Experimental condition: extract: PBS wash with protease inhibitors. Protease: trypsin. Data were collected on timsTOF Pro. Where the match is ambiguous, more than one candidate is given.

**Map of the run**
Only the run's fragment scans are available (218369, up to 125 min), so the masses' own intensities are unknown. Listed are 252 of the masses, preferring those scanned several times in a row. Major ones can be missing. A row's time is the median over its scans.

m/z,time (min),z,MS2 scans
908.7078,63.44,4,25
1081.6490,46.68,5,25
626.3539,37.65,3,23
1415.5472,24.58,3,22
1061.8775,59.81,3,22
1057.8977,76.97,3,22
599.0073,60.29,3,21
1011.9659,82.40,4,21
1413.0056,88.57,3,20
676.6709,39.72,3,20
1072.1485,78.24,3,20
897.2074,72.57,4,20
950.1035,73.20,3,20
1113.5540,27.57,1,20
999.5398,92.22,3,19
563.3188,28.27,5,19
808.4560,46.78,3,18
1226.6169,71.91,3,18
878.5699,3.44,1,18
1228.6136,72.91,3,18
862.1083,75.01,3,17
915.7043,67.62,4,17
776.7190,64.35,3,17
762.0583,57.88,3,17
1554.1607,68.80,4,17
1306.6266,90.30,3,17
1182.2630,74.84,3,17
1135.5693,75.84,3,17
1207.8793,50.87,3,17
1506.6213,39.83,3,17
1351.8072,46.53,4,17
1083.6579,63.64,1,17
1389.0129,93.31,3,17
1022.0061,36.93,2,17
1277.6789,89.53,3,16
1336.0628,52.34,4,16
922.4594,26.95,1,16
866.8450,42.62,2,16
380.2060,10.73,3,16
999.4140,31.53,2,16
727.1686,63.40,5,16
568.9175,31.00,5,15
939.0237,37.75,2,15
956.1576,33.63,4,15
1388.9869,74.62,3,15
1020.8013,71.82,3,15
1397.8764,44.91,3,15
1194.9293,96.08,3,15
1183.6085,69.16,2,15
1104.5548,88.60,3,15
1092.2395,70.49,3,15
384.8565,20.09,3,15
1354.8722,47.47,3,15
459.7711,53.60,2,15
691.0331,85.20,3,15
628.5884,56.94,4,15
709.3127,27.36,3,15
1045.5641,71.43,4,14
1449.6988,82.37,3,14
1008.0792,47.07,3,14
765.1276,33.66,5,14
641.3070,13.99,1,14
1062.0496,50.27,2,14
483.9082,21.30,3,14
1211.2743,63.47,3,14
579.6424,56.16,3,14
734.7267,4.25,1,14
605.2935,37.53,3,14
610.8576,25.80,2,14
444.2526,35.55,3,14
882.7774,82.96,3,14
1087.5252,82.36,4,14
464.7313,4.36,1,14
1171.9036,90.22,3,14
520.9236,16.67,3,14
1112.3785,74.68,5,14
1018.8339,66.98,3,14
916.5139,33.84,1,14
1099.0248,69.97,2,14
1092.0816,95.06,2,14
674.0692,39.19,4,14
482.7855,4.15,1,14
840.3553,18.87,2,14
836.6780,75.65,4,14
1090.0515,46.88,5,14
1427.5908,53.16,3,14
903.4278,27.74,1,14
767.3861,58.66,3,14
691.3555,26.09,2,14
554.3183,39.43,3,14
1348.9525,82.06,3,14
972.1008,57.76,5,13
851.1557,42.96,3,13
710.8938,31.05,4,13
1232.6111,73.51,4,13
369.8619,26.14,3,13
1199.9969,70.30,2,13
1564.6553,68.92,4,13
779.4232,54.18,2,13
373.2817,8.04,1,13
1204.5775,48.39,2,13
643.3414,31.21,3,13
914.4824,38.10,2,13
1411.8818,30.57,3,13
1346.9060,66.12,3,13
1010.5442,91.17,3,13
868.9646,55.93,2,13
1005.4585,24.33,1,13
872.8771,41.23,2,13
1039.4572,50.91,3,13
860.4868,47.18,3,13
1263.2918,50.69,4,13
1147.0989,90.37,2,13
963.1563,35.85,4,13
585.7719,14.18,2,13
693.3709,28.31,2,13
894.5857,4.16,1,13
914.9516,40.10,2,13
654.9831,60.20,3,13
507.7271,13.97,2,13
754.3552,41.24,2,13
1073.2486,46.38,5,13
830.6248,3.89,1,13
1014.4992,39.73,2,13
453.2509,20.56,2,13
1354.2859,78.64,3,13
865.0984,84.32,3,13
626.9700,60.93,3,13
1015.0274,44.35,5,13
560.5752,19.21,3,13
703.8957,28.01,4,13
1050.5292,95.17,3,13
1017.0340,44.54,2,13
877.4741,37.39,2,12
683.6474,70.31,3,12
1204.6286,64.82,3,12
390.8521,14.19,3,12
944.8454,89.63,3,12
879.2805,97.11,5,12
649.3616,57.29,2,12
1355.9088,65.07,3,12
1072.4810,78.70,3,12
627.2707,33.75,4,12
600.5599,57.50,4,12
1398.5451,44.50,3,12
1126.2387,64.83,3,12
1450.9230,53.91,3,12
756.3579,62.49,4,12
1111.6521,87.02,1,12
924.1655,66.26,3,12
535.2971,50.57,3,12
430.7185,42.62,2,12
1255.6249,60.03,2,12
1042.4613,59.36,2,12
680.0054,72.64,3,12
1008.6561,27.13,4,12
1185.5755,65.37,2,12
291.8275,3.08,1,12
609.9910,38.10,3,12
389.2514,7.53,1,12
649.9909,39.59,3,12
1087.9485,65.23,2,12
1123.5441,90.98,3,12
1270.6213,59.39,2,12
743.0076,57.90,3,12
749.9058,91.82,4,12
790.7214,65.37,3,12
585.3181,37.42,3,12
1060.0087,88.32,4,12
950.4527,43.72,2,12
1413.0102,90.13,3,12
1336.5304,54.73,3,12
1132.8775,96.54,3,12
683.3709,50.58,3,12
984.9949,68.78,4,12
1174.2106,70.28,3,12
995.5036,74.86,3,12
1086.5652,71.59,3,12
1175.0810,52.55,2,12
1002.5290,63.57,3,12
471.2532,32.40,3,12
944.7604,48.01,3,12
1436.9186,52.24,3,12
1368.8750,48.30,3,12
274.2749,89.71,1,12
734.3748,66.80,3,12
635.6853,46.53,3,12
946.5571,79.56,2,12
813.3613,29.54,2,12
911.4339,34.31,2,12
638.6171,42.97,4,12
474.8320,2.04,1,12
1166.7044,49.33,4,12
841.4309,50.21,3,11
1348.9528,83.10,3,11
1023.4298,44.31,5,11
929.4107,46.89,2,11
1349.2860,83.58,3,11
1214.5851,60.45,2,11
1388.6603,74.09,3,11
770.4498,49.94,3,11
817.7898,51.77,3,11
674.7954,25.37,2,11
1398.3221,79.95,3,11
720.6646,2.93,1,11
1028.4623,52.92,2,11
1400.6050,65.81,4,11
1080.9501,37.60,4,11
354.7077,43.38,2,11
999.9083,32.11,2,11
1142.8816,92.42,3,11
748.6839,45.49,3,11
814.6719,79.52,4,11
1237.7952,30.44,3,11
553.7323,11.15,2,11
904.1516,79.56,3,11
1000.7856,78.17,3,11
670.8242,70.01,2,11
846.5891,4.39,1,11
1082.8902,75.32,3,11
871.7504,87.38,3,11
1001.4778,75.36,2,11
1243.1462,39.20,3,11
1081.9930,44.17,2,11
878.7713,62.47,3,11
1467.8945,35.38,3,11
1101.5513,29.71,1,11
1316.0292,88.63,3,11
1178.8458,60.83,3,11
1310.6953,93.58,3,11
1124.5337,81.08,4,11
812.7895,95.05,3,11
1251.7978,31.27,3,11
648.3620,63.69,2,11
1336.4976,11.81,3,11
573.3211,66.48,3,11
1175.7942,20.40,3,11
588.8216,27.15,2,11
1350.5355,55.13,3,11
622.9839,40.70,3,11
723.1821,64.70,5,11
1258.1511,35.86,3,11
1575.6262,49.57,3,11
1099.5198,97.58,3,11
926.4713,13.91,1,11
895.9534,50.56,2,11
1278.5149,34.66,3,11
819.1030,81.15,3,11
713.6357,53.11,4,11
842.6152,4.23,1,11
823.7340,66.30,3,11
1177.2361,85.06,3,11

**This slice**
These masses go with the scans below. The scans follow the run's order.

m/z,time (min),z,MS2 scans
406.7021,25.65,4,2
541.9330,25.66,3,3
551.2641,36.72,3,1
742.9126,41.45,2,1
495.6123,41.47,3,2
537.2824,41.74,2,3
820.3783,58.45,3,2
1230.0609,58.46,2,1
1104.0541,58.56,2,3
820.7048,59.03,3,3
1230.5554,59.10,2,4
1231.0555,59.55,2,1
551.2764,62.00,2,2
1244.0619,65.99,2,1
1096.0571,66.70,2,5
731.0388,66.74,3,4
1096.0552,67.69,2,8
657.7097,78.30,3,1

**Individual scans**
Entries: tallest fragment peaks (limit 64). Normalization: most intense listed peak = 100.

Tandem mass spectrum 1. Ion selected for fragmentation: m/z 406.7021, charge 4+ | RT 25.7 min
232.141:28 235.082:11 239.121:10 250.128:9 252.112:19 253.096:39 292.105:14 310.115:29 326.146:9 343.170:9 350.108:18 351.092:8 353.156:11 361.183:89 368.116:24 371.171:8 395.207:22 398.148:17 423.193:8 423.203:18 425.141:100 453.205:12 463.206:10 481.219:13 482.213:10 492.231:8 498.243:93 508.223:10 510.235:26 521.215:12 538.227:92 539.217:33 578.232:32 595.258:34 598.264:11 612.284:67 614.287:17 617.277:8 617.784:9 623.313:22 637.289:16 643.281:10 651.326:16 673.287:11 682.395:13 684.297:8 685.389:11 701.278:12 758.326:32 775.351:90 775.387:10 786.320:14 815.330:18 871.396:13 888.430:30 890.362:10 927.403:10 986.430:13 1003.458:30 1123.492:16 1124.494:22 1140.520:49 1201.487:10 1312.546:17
Peak identities: y2 232.141; y3 361.183; y4 498.243; y5 612.284; y6 775.351; y7 888.430; y8 1003.458; y9 1140.520; y3-H2O 343.170; y4-NH3 481.219; y5-NH3 595.258; y6-NH3 758.326; y7-NH3 871.396; y8-NH3 986.430; y9-NH3 1123.492; int(GDH) 310.115; int(GDHD) 425.141; y9-NH3 iso1 1124.494
First choice: VVLGDHDIYNHEGR (prob. 0.99)

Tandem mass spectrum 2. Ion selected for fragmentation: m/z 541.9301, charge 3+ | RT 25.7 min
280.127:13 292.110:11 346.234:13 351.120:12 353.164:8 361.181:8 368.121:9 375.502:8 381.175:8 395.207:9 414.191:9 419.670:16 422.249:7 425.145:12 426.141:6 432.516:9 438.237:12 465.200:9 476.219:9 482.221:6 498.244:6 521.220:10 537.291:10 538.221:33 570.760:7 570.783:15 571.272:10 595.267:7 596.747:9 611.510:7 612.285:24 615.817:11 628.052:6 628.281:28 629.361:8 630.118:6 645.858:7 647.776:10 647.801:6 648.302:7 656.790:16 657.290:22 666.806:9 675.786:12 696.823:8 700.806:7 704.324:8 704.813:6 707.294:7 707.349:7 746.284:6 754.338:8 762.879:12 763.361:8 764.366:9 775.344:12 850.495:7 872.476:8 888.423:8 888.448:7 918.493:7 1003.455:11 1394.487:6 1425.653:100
The same neutral mass as scan 1, in a different charge state and at about the same time. Recurring here: scan 1's y3, y4, y5, y6, y7 and y8.
Peak identities: y3 361.181; y4 498.244; y5 612.285; y6 775.344; y7 888.423; y8 1003.455; y9++ 570.760; y10++ 628.281; y11++ 656.790; y12 1425.653; b12++ 696.823; y5-NH3 595.267; y11-H2O++ 647.776; y12-H2O++ 704.324; y12-NH3++ 704.813; y13-NH3++ 754.338; int(DHD) 368.121; y11++ iso1 657.290
First choice: VVLGDHDIYNHEGR (prob. 0.99)

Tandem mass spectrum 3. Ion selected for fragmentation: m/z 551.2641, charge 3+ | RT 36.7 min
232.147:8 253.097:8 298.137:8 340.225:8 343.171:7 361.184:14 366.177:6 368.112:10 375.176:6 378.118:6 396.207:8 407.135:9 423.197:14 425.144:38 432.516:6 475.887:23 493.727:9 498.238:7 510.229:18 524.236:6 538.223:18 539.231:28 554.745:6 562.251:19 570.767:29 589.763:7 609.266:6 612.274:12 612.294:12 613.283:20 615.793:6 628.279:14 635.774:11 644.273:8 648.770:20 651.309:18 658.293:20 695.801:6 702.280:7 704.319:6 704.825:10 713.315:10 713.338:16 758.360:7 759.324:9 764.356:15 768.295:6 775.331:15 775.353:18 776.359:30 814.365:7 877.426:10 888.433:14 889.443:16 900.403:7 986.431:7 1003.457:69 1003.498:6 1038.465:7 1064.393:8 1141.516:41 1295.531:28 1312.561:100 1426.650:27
Relative to scan 1, this peptide measures about 27.99 Da heavier. Recurring here: that scan's y3, y4, y5, y6, y7 and y8.
Peak identities: y3 361.184; y4 498.238; y5 612.294; y6 775.353; y7 888.433; y8 1003.457; y9++ 570.767; y10++ 628.279; y11 1312.561; y12++ 713.338; y12+++ 475.887; b3 340.225; b7 764.356; b8 877.426; y3-H2O 343.171; y5-NH3++ 298.137; y8-NH3 986.431; y8-NH3++ 493.727; y9-NH3++ 562.251; y11-NH3 1295.531; y12-H2O++ 704.319; y12-NH3++ 704.825; int(HDI) 366.177; int(LGDH) 423.197; int(GDHD) 425.144
First choice: [Formyl]-VVLGDHDIYNHEGR (prob. 0.90)

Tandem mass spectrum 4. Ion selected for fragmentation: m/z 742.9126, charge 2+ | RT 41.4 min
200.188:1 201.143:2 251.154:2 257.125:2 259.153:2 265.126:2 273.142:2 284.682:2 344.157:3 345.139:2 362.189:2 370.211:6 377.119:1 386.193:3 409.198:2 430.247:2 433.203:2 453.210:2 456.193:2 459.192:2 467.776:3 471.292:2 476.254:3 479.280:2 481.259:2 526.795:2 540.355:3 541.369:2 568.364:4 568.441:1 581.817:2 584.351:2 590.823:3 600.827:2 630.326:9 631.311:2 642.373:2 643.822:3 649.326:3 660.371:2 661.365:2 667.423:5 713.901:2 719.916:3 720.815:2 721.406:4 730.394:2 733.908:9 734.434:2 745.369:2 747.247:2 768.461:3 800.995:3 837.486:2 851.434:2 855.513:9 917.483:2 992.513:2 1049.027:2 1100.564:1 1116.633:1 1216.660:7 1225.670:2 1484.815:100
Peak identities: y3 370.211; y5 630.326; y8 917.483; b5 568.364; b6 667.423; b7 768.461; b8 855.513; b11 1216.660; b8-H2O 837.486; b9-H2O++ 467.776; precursor-H2O++ 733.908
First choice: RGIQIVTSPYTIH (prob. 0.99)

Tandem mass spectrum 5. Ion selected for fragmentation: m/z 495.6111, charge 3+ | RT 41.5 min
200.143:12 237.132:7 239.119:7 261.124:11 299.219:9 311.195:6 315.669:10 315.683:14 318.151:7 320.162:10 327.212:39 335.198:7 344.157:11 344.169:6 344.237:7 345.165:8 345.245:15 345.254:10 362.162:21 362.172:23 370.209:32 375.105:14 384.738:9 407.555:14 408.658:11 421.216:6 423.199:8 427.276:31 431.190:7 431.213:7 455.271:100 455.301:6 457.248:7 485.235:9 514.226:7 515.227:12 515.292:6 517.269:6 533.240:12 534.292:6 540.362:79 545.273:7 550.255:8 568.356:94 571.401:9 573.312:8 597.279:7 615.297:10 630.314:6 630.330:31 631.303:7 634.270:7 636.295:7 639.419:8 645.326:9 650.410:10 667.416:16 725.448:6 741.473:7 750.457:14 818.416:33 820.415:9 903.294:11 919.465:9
Same neutral mass as scan 4, in a different charge state and at about the same time. Shared peaks include that scan's b5, b6, y3 and y5.
Peak identities: y3 370.209; y5 630.330; y5++ 315.669; y7 818.416; b3 327.212; b4 455.271; b5 568.356; b6 667.416; b7++ 384.738; b6-NH3 650.410; b7-H2O 750.457; a3 299.219; a4 427.276; a5 540.362; int(PY) 261.124; int(PYT-H2O) 344.157; int(PYT) 362.172
First choice: RGIQIVTSPYTIH (prob. 0.99)

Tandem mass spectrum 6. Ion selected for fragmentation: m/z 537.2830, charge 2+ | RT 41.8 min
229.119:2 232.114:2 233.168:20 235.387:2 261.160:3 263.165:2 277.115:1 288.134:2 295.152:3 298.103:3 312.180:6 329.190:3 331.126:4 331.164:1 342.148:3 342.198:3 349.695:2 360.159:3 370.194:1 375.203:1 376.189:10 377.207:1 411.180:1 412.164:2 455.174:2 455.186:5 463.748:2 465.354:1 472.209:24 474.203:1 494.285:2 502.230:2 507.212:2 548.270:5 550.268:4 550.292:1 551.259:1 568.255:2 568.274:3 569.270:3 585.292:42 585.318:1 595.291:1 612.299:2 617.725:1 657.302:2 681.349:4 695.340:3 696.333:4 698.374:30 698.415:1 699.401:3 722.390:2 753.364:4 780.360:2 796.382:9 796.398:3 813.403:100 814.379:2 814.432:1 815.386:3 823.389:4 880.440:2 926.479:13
Peak identities: y2 312.180; y3 472.209; y4 585.292; y5 698.374; y5++ 349.695; y6 813.403; y7 926.479; y7++ 463.748; b2 261.160; b3 376.189; y2-NH3 295.152; y3-NH3 455.186; y4-NH3 568.274; y5-NH3 681.349; y6-NH3 796.382; a2 233.168; int(ID) 229.119; int(LC[Carbamidomethyl]H) 411.180; int(DILC[Carbamidomethyl]) 502.230
First choice: FIDILC[Carbamidomethyl]HR (prob. 0.99)

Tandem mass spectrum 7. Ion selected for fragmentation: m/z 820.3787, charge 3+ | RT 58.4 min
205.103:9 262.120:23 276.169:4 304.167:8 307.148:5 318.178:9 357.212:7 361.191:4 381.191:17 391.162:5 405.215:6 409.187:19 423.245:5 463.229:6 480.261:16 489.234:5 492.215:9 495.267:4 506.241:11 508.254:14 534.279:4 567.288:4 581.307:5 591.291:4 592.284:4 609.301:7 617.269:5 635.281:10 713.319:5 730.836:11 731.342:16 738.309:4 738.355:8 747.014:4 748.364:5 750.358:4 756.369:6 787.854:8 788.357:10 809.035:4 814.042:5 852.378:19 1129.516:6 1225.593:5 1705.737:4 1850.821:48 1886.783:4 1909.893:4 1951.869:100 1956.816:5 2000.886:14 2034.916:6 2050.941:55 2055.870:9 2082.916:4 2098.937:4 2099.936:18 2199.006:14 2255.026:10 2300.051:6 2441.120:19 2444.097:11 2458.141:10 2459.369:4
Peak identities: y3 318.178; y5 506.241; y6 635.281; y7 748.364; y11++ 567.288; y14++ 730.836; y15++ 787.854; y16++ 852.378; y17 1850.821; y18 1951.869; y19 2050.941; y21 2255.026; b3 262.120; b4 409.187; b5 508.254; b6 609.301; b7 756.369; y6-H2O 617.269; y7-NH3 731.342; b6-H2O 591.291; b7-H2O 738.355; a4 381.191; a5 480.261; a6 581.307; int(GFV) 304.167; int(FEN) 391.162; int(GFVT) 405.215; y15++ iso1 788.357
First choice: GFGFVTFENPDDAKDALEGMNGK (prob. 0.99)

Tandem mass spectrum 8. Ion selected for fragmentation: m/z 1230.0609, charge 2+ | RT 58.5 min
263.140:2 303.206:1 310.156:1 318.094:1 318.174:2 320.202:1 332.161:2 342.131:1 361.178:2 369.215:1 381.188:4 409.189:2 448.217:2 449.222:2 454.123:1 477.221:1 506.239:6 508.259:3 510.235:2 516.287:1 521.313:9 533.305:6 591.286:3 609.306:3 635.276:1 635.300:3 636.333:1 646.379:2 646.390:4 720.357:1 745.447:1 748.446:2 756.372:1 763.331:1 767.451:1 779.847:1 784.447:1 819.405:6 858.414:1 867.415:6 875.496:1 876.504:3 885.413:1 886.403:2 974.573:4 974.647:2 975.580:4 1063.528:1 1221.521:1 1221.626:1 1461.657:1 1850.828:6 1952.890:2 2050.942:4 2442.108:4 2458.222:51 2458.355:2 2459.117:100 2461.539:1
Same neutral mass as scan 7, at another charge and at about the same time. Recurring here: that scan's b5, b6, b7, y3, y5, y6, y17 and y19.
Peak identities: y3 318.174; y4 449.222; y5 506.239; y6 635.276; y8 819.405; y17 1850.828; y19 2050.942; b4 409.189; b5 508.259; b6 609.306; b7 756.372; b8 885.413; b6-H2O 591.286; b8-H2O 867.415; precursor 2459.117
First choice: GFGFVTFENPDDAKDALEGMNGK (prob. 0.90)

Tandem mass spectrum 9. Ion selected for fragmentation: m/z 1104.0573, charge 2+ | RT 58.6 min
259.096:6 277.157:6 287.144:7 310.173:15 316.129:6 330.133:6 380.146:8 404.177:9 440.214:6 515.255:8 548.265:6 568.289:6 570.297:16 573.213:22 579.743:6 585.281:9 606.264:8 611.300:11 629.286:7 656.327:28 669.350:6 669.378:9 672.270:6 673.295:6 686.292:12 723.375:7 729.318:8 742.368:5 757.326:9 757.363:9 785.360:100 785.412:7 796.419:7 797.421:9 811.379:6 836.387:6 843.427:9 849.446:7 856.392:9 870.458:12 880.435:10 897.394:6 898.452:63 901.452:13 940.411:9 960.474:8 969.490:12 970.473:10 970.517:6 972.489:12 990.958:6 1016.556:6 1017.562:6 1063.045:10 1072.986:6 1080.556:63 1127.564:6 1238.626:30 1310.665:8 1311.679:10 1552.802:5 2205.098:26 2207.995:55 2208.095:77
Peak identities: -
First choice: not identified

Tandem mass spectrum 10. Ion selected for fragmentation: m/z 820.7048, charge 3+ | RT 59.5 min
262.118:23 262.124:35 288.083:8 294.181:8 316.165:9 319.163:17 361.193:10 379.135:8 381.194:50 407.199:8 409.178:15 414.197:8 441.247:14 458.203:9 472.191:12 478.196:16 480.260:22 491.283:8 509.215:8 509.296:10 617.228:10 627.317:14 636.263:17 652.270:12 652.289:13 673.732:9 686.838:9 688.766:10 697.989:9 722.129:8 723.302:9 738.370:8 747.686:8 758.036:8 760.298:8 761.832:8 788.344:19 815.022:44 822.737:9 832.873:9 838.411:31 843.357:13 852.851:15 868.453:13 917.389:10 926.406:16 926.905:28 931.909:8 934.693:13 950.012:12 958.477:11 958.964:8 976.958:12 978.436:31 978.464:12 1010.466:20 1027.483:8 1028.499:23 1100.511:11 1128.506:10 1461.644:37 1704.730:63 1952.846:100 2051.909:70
Compared with scan 7, this peptide measures about 0.98 Da heavier. The peaks in common include scan 7's b3. Moved by the same mass, divided by the ion's charge: scan 7's y3 to 319.163, y6 to 636.263, y15++ to 788.344, y18 to 1952.846, y19 to 2051.909.
Peak identities: y3 319.163; y6 636.263; y14 1461.644; y15++ 788.344; y16 1704.730; y17++ 926.406; y18 1952.846; y19 2051.909; y21++ 1128.506; b3 262.118; y9-H2O 917.389; precursor-NH3+++ 815.022; y17++ iso1 926.905
First choice: GFGFVTFENPDDAKDALEGMN[Deamidated]GK (prob. 0.85) or something unlisted (prob. 0.15)

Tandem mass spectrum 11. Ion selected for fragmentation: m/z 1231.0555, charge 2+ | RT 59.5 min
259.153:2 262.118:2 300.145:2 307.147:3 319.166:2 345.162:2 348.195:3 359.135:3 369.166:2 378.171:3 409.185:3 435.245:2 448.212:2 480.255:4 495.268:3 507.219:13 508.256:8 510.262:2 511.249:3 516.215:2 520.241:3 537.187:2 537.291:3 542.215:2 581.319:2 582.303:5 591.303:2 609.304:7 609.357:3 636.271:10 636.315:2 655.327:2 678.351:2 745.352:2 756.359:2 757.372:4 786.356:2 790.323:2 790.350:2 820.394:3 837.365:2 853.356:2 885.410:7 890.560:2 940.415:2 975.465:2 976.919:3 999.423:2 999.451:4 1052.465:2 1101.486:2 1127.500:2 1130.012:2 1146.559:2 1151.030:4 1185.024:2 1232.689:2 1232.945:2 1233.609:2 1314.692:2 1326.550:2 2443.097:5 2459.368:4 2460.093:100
Peak identities: y3 319.166; y5 507.219; y6 636.271; y8 820.394; y18++ 976.919; b3 262.118; b4 409.185; b5 508.256; b6 609.304; b7 756.359; b8 885.410; b9 999.451; b12 1326.550; b6-H2O 591.303; precursor 2460.093
First choice: GFGFVTFENPDDAKDALEGMN[Deamidated]GK at M+1 (prob. 0.75) or something unlisted (prob. 0.25)

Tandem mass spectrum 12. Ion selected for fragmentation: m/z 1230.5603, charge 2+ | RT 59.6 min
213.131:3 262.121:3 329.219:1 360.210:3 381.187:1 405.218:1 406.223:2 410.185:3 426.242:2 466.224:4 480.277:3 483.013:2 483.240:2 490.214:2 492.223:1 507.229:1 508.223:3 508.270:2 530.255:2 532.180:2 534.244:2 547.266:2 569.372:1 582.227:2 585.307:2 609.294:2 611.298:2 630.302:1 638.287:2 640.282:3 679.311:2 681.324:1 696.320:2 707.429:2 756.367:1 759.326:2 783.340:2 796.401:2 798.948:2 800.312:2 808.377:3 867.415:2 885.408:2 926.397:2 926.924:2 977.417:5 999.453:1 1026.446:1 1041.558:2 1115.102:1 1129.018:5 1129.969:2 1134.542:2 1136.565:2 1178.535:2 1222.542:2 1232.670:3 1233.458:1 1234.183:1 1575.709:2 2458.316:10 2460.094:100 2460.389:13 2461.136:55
Peak identities: -
First choice: unknown

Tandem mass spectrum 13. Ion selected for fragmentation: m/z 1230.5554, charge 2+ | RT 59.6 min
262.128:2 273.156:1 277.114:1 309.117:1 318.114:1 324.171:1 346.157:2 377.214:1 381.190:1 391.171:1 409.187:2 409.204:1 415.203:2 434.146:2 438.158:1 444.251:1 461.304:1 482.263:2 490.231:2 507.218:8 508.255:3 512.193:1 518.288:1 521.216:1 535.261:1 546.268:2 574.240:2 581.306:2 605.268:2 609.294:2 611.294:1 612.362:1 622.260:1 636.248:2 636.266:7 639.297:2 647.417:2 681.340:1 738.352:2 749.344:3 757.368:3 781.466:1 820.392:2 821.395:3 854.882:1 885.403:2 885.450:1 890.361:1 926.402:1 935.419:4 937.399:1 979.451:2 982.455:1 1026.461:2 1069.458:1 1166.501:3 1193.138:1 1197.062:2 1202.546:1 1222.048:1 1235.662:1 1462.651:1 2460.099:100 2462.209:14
Compared with scan 7, the neutral mass is about 0.98 Da heavier. Recurring here: that scan's b4, b5 and b6. Shifted by that mass: scan 7's y5 to 507.218, y6 to 636.266, y7 to 749.344.
Peak identities: y5 507.218; y6 636.266; y7 749.344; y8 820.392; y9 935.419; y17++ 926.402; y19++ 1026.461; b4 409.187; b5 508.255; b6 609.294; b8 885.403; b4-H2O 391.171; b7-H2O 738.352; a4 381.190; a6 581.306; precursor-NH3++ 1222.048; precursor 2460.099
First choice: GFGFVTFENPDDAKDALEGMN[Deamidated]GK (prob. 0.55) or something unlisted (prob. 0.45)

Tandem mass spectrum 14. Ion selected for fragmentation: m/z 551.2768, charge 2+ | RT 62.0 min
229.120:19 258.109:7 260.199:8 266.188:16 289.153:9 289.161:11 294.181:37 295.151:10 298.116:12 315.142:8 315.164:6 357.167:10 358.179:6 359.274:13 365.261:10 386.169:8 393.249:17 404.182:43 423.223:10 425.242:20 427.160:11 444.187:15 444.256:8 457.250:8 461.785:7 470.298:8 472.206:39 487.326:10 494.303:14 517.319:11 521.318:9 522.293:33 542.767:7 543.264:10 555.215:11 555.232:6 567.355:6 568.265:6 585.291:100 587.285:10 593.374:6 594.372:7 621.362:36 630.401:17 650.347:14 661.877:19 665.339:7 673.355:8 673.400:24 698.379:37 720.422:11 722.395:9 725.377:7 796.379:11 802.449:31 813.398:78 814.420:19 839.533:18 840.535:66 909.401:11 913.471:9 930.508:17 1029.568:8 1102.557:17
Against scan 6, this peptide measures about 27.99 Da heavier. Recurring here: scan 6's y3, y4, y5 and y6. Moved by the same mass: that scan's b2 to 289.153, b3 to 404.182.
Peak identities: y3 472.206; y4 585.291; y5 698.379; y6 813.398; b2 289.153; b3 404.182; y2-NH3 295.151; y4-NH3 568.265; y6-NH3 796.379; b3-H2O 386.169; precursor-NH3++ 542.767
First choice: [Formyl]-FIDILC[Carbamidomethyl]HR (prob. 0.65) or something unlisted (prob. 0.35)

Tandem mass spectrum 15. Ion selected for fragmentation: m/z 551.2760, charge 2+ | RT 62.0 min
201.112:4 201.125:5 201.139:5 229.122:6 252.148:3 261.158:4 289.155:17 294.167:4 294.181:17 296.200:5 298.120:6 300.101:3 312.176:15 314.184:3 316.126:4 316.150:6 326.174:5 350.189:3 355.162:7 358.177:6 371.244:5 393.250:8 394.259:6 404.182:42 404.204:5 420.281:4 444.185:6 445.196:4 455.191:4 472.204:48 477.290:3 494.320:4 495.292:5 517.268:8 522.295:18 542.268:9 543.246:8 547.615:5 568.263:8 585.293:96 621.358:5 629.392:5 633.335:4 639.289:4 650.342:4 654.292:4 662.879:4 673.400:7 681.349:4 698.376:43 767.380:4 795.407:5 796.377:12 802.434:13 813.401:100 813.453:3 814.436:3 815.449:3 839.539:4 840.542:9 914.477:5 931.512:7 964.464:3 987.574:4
Against scan 6, this peptide measures about 27.99 Da heavier. The peaks in common include that scan's y2, y3, y4, y5 and y6. Shifted by that mass: that scan's b3 to 404.182.
Peak identities: y2 312.176; y3 472.204; y4 585.293; y5 698.376; y6 813.401; b2 289.155; b3 404.182; b4 517.268; y2-H2O 294.167; y4-NH3 568.263; y5-NH3 681.349; y6-H2O 795.407; y6-NH3 796.377; a2 261.158; precursor-H2O++ 542.268
First choice: [Formyl]-FIDILC[Carbamidomethyl]HR (prob. 0.85) or something unlisted (prob. 0.15)

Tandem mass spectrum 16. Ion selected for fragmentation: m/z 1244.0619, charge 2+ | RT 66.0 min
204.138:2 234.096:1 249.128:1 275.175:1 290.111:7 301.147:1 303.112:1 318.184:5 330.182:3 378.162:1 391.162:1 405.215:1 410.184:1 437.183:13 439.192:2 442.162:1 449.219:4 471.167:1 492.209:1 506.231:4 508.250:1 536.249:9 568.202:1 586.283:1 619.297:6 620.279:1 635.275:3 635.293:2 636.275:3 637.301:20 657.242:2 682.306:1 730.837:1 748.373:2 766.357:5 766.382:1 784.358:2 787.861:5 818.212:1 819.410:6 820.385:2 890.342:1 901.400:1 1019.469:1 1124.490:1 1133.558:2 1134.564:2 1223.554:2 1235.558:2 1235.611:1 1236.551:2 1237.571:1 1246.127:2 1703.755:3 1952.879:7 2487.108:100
Against scan 7, the neutral mass is about 27.99 Da heavier. Recurring here: that scan's y5, y6, y7, y14++ and y15++. Shifted by that mass: that scan's b3 to 290.111, b4 to 437.183, b5 to 536.249, b6 to 637.301, b7 to 784.358.
Peak identities: y2 204.138; y4 449.219; y5 506.231; y6 635.275; y7 748.373; y8 819.410; y11 1133.558; y13++ 682.306; y14++ 730.837; y15++ 787.861; y16 1703.755; b3 290.111; b4 437.183; b5 536.249; b6 637.301; b7 784.358; b10 1124.490; y3-NH3 301.147; b6-H2O 619.297; b7-H2O 766.357; precursor-NH3++ 1235.558; precursor 2487.108; int(GMN) 303.112; int(FEN) 391.162; int(GFVT) 405.215; int(TFEN) 492.209; y11 iso1 1134.564
First choice: [Formyl]-GFGFVTFENPDDAKDALEGMNGK (prob. 0.90)

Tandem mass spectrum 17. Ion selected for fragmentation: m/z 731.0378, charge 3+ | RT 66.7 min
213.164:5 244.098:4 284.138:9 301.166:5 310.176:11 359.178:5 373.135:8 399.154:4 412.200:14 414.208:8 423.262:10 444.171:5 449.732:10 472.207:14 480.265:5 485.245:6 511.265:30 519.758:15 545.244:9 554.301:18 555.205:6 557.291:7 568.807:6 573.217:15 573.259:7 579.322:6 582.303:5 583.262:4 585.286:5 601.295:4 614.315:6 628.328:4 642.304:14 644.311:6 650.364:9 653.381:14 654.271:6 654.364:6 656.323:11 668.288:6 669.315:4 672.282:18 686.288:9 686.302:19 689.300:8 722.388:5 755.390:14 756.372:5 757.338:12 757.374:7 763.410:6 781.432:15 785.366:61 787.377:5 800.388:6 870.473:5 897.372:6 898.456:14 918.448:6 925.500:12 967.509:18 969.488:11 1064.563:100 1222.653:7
Peak identities: -
First choice: not identified

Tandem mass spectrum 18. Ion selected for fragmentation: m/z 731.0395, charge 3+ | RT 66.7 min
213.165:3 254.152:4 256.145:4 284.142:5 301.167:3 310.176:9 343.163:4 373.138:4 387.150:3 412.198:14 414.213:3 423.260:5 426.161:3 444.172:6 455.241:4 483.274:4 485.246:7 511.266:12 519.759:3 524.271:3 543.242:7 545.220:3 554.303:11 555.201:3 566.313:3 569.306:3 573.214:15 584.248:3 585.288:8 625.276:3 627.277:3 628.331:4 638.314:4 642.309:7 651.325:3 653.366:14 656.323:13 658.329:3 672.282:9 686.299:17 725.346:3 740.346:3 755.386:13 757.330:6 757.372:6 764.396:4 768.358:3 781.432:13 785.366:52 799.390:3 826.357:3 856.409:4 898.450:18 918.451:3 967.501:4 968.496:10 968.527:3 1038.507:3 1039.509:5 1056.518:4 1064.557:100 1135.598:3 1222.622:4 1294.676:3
Peak identities: -
First choice: no confident match

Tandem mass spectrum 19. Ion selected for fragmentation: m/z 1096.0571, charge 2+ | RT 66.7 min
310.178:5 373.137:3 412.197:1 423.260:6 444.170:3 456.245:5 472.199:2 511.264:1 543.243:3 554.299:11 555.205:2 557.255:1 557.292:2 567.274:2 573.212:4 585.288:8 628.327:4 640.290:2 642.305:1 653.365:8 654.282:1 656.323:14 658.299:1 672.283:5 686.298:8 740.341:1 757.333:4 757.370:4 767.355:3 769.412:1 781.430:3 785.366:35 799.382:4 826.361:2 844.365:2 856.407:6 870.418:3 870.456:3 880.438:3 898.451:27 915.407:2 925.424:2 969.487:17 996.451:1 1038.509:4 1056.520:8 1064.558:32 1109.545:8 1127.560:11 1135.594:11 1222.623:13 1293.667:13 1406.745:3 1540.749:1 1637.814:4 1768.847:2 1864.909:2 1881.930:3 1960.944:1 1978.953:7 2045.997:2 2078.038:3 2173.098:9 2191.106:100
Peak identities: -
First choice: no peptide assigned

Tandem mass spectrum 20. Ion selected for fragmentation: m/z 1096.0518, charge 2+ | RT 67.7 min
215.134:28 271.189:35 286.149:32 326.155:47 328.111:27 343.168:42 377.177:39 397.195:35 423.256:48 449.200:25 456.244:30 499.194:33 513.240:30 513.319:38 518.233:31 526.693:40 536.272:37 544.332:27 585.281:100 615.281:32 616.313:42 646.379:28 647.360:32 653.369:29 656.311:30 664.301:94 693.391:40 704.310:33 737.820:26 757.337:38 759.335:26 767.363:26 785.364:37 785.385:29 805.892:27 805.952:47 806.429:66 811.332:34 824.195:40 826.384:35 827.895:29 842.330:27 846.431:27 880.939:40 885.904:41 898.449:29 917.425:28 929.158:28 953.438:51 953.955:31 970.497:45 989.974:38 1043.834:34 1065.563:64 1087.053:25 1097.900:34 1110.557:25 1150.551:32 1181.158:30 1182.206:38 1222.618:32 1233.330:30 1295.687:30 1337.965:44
Peak identities: -
First choice: none found

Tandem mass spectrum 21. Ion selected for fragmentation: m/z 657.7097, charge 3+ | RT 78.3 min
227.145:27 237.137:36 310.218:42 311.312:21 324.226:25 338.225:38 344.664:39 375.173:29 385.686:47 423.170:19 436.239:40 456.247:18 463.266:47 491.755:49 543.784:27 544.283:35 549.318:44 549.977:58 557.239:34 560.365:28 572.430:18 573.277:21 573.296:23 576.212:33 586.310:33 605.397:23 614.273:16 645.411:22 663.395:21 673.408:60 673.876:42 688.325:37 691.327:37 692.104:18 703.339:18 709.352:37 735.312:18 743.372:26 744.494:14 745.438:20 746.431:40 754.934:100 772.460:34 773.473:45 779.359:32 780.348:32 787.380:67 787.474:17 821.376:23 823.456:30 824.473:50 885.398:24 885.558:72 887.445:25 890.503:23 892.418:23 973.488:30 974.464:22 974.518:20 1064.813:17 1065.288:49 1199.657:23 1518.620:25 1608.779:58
Peak identities: y3 436.239; y4 573.296; y5 688.325; y5++ 344.664; y6 787.380; y8 973.488; y9++ 543.784; y10 1199.657; y13++ 754.934; y14++ 823.456; b4 463.266; b6 673.408; b7 772.460; b8 885.558; y6-NH3++ 385.686; y13-NH3++ 746.431; b16-NH3++ 890.503; a6 645.411; y9++ iso1 544.283
First choice: [Formyl]-VVVHPLVLLSVVDHFNR (prob. 0.80) or something unlisted (prob. 0.20)

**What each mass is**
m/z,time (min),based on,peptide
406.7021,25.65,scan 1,VVLGDHDIYNHEGR
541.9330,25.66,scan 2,VVLGDHDIYNHEGR
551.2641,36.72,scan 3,[Formyl]-VVLGDHDIYNHEGR
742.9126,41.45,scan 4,RGIQIVTSPYTIH
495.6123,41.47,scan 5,RGIQIVTSPYTIH
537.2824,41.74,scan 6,FIDILC[Carbamidomethyl]HR
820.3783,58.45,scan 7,GFGFVTFENPDDAKDALEGMNGK
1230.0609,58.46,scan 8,GFGFVTFENPDDAKDALEGMNGK
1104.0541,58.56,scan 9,unknown
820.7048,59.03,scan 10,GFGFVTFENPDDAKDALEGMN[Deamidated]GK
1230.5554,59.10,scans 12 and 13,GFGFVTFENPDDAKDALEGMN[Deamidated]GK (uncertain)
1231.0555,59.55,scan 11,GFGFVTFENPDDAKDALEGMN[Deamidated]GK at M+1 (uncertain)
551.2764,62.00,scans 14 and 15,[Formyl]-FIDILC[Carbamidomethyl]HR
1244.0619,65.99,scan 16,[Formyl]-GFGFVTFENPDDAKDALEGMNGK
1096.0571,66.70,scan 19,unknown
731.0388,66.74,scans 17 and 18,unknown
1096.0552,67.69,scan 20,unknown
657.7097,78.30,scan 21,[Formyl]-VVVHPLVLLSVVDHFNR (uncertain)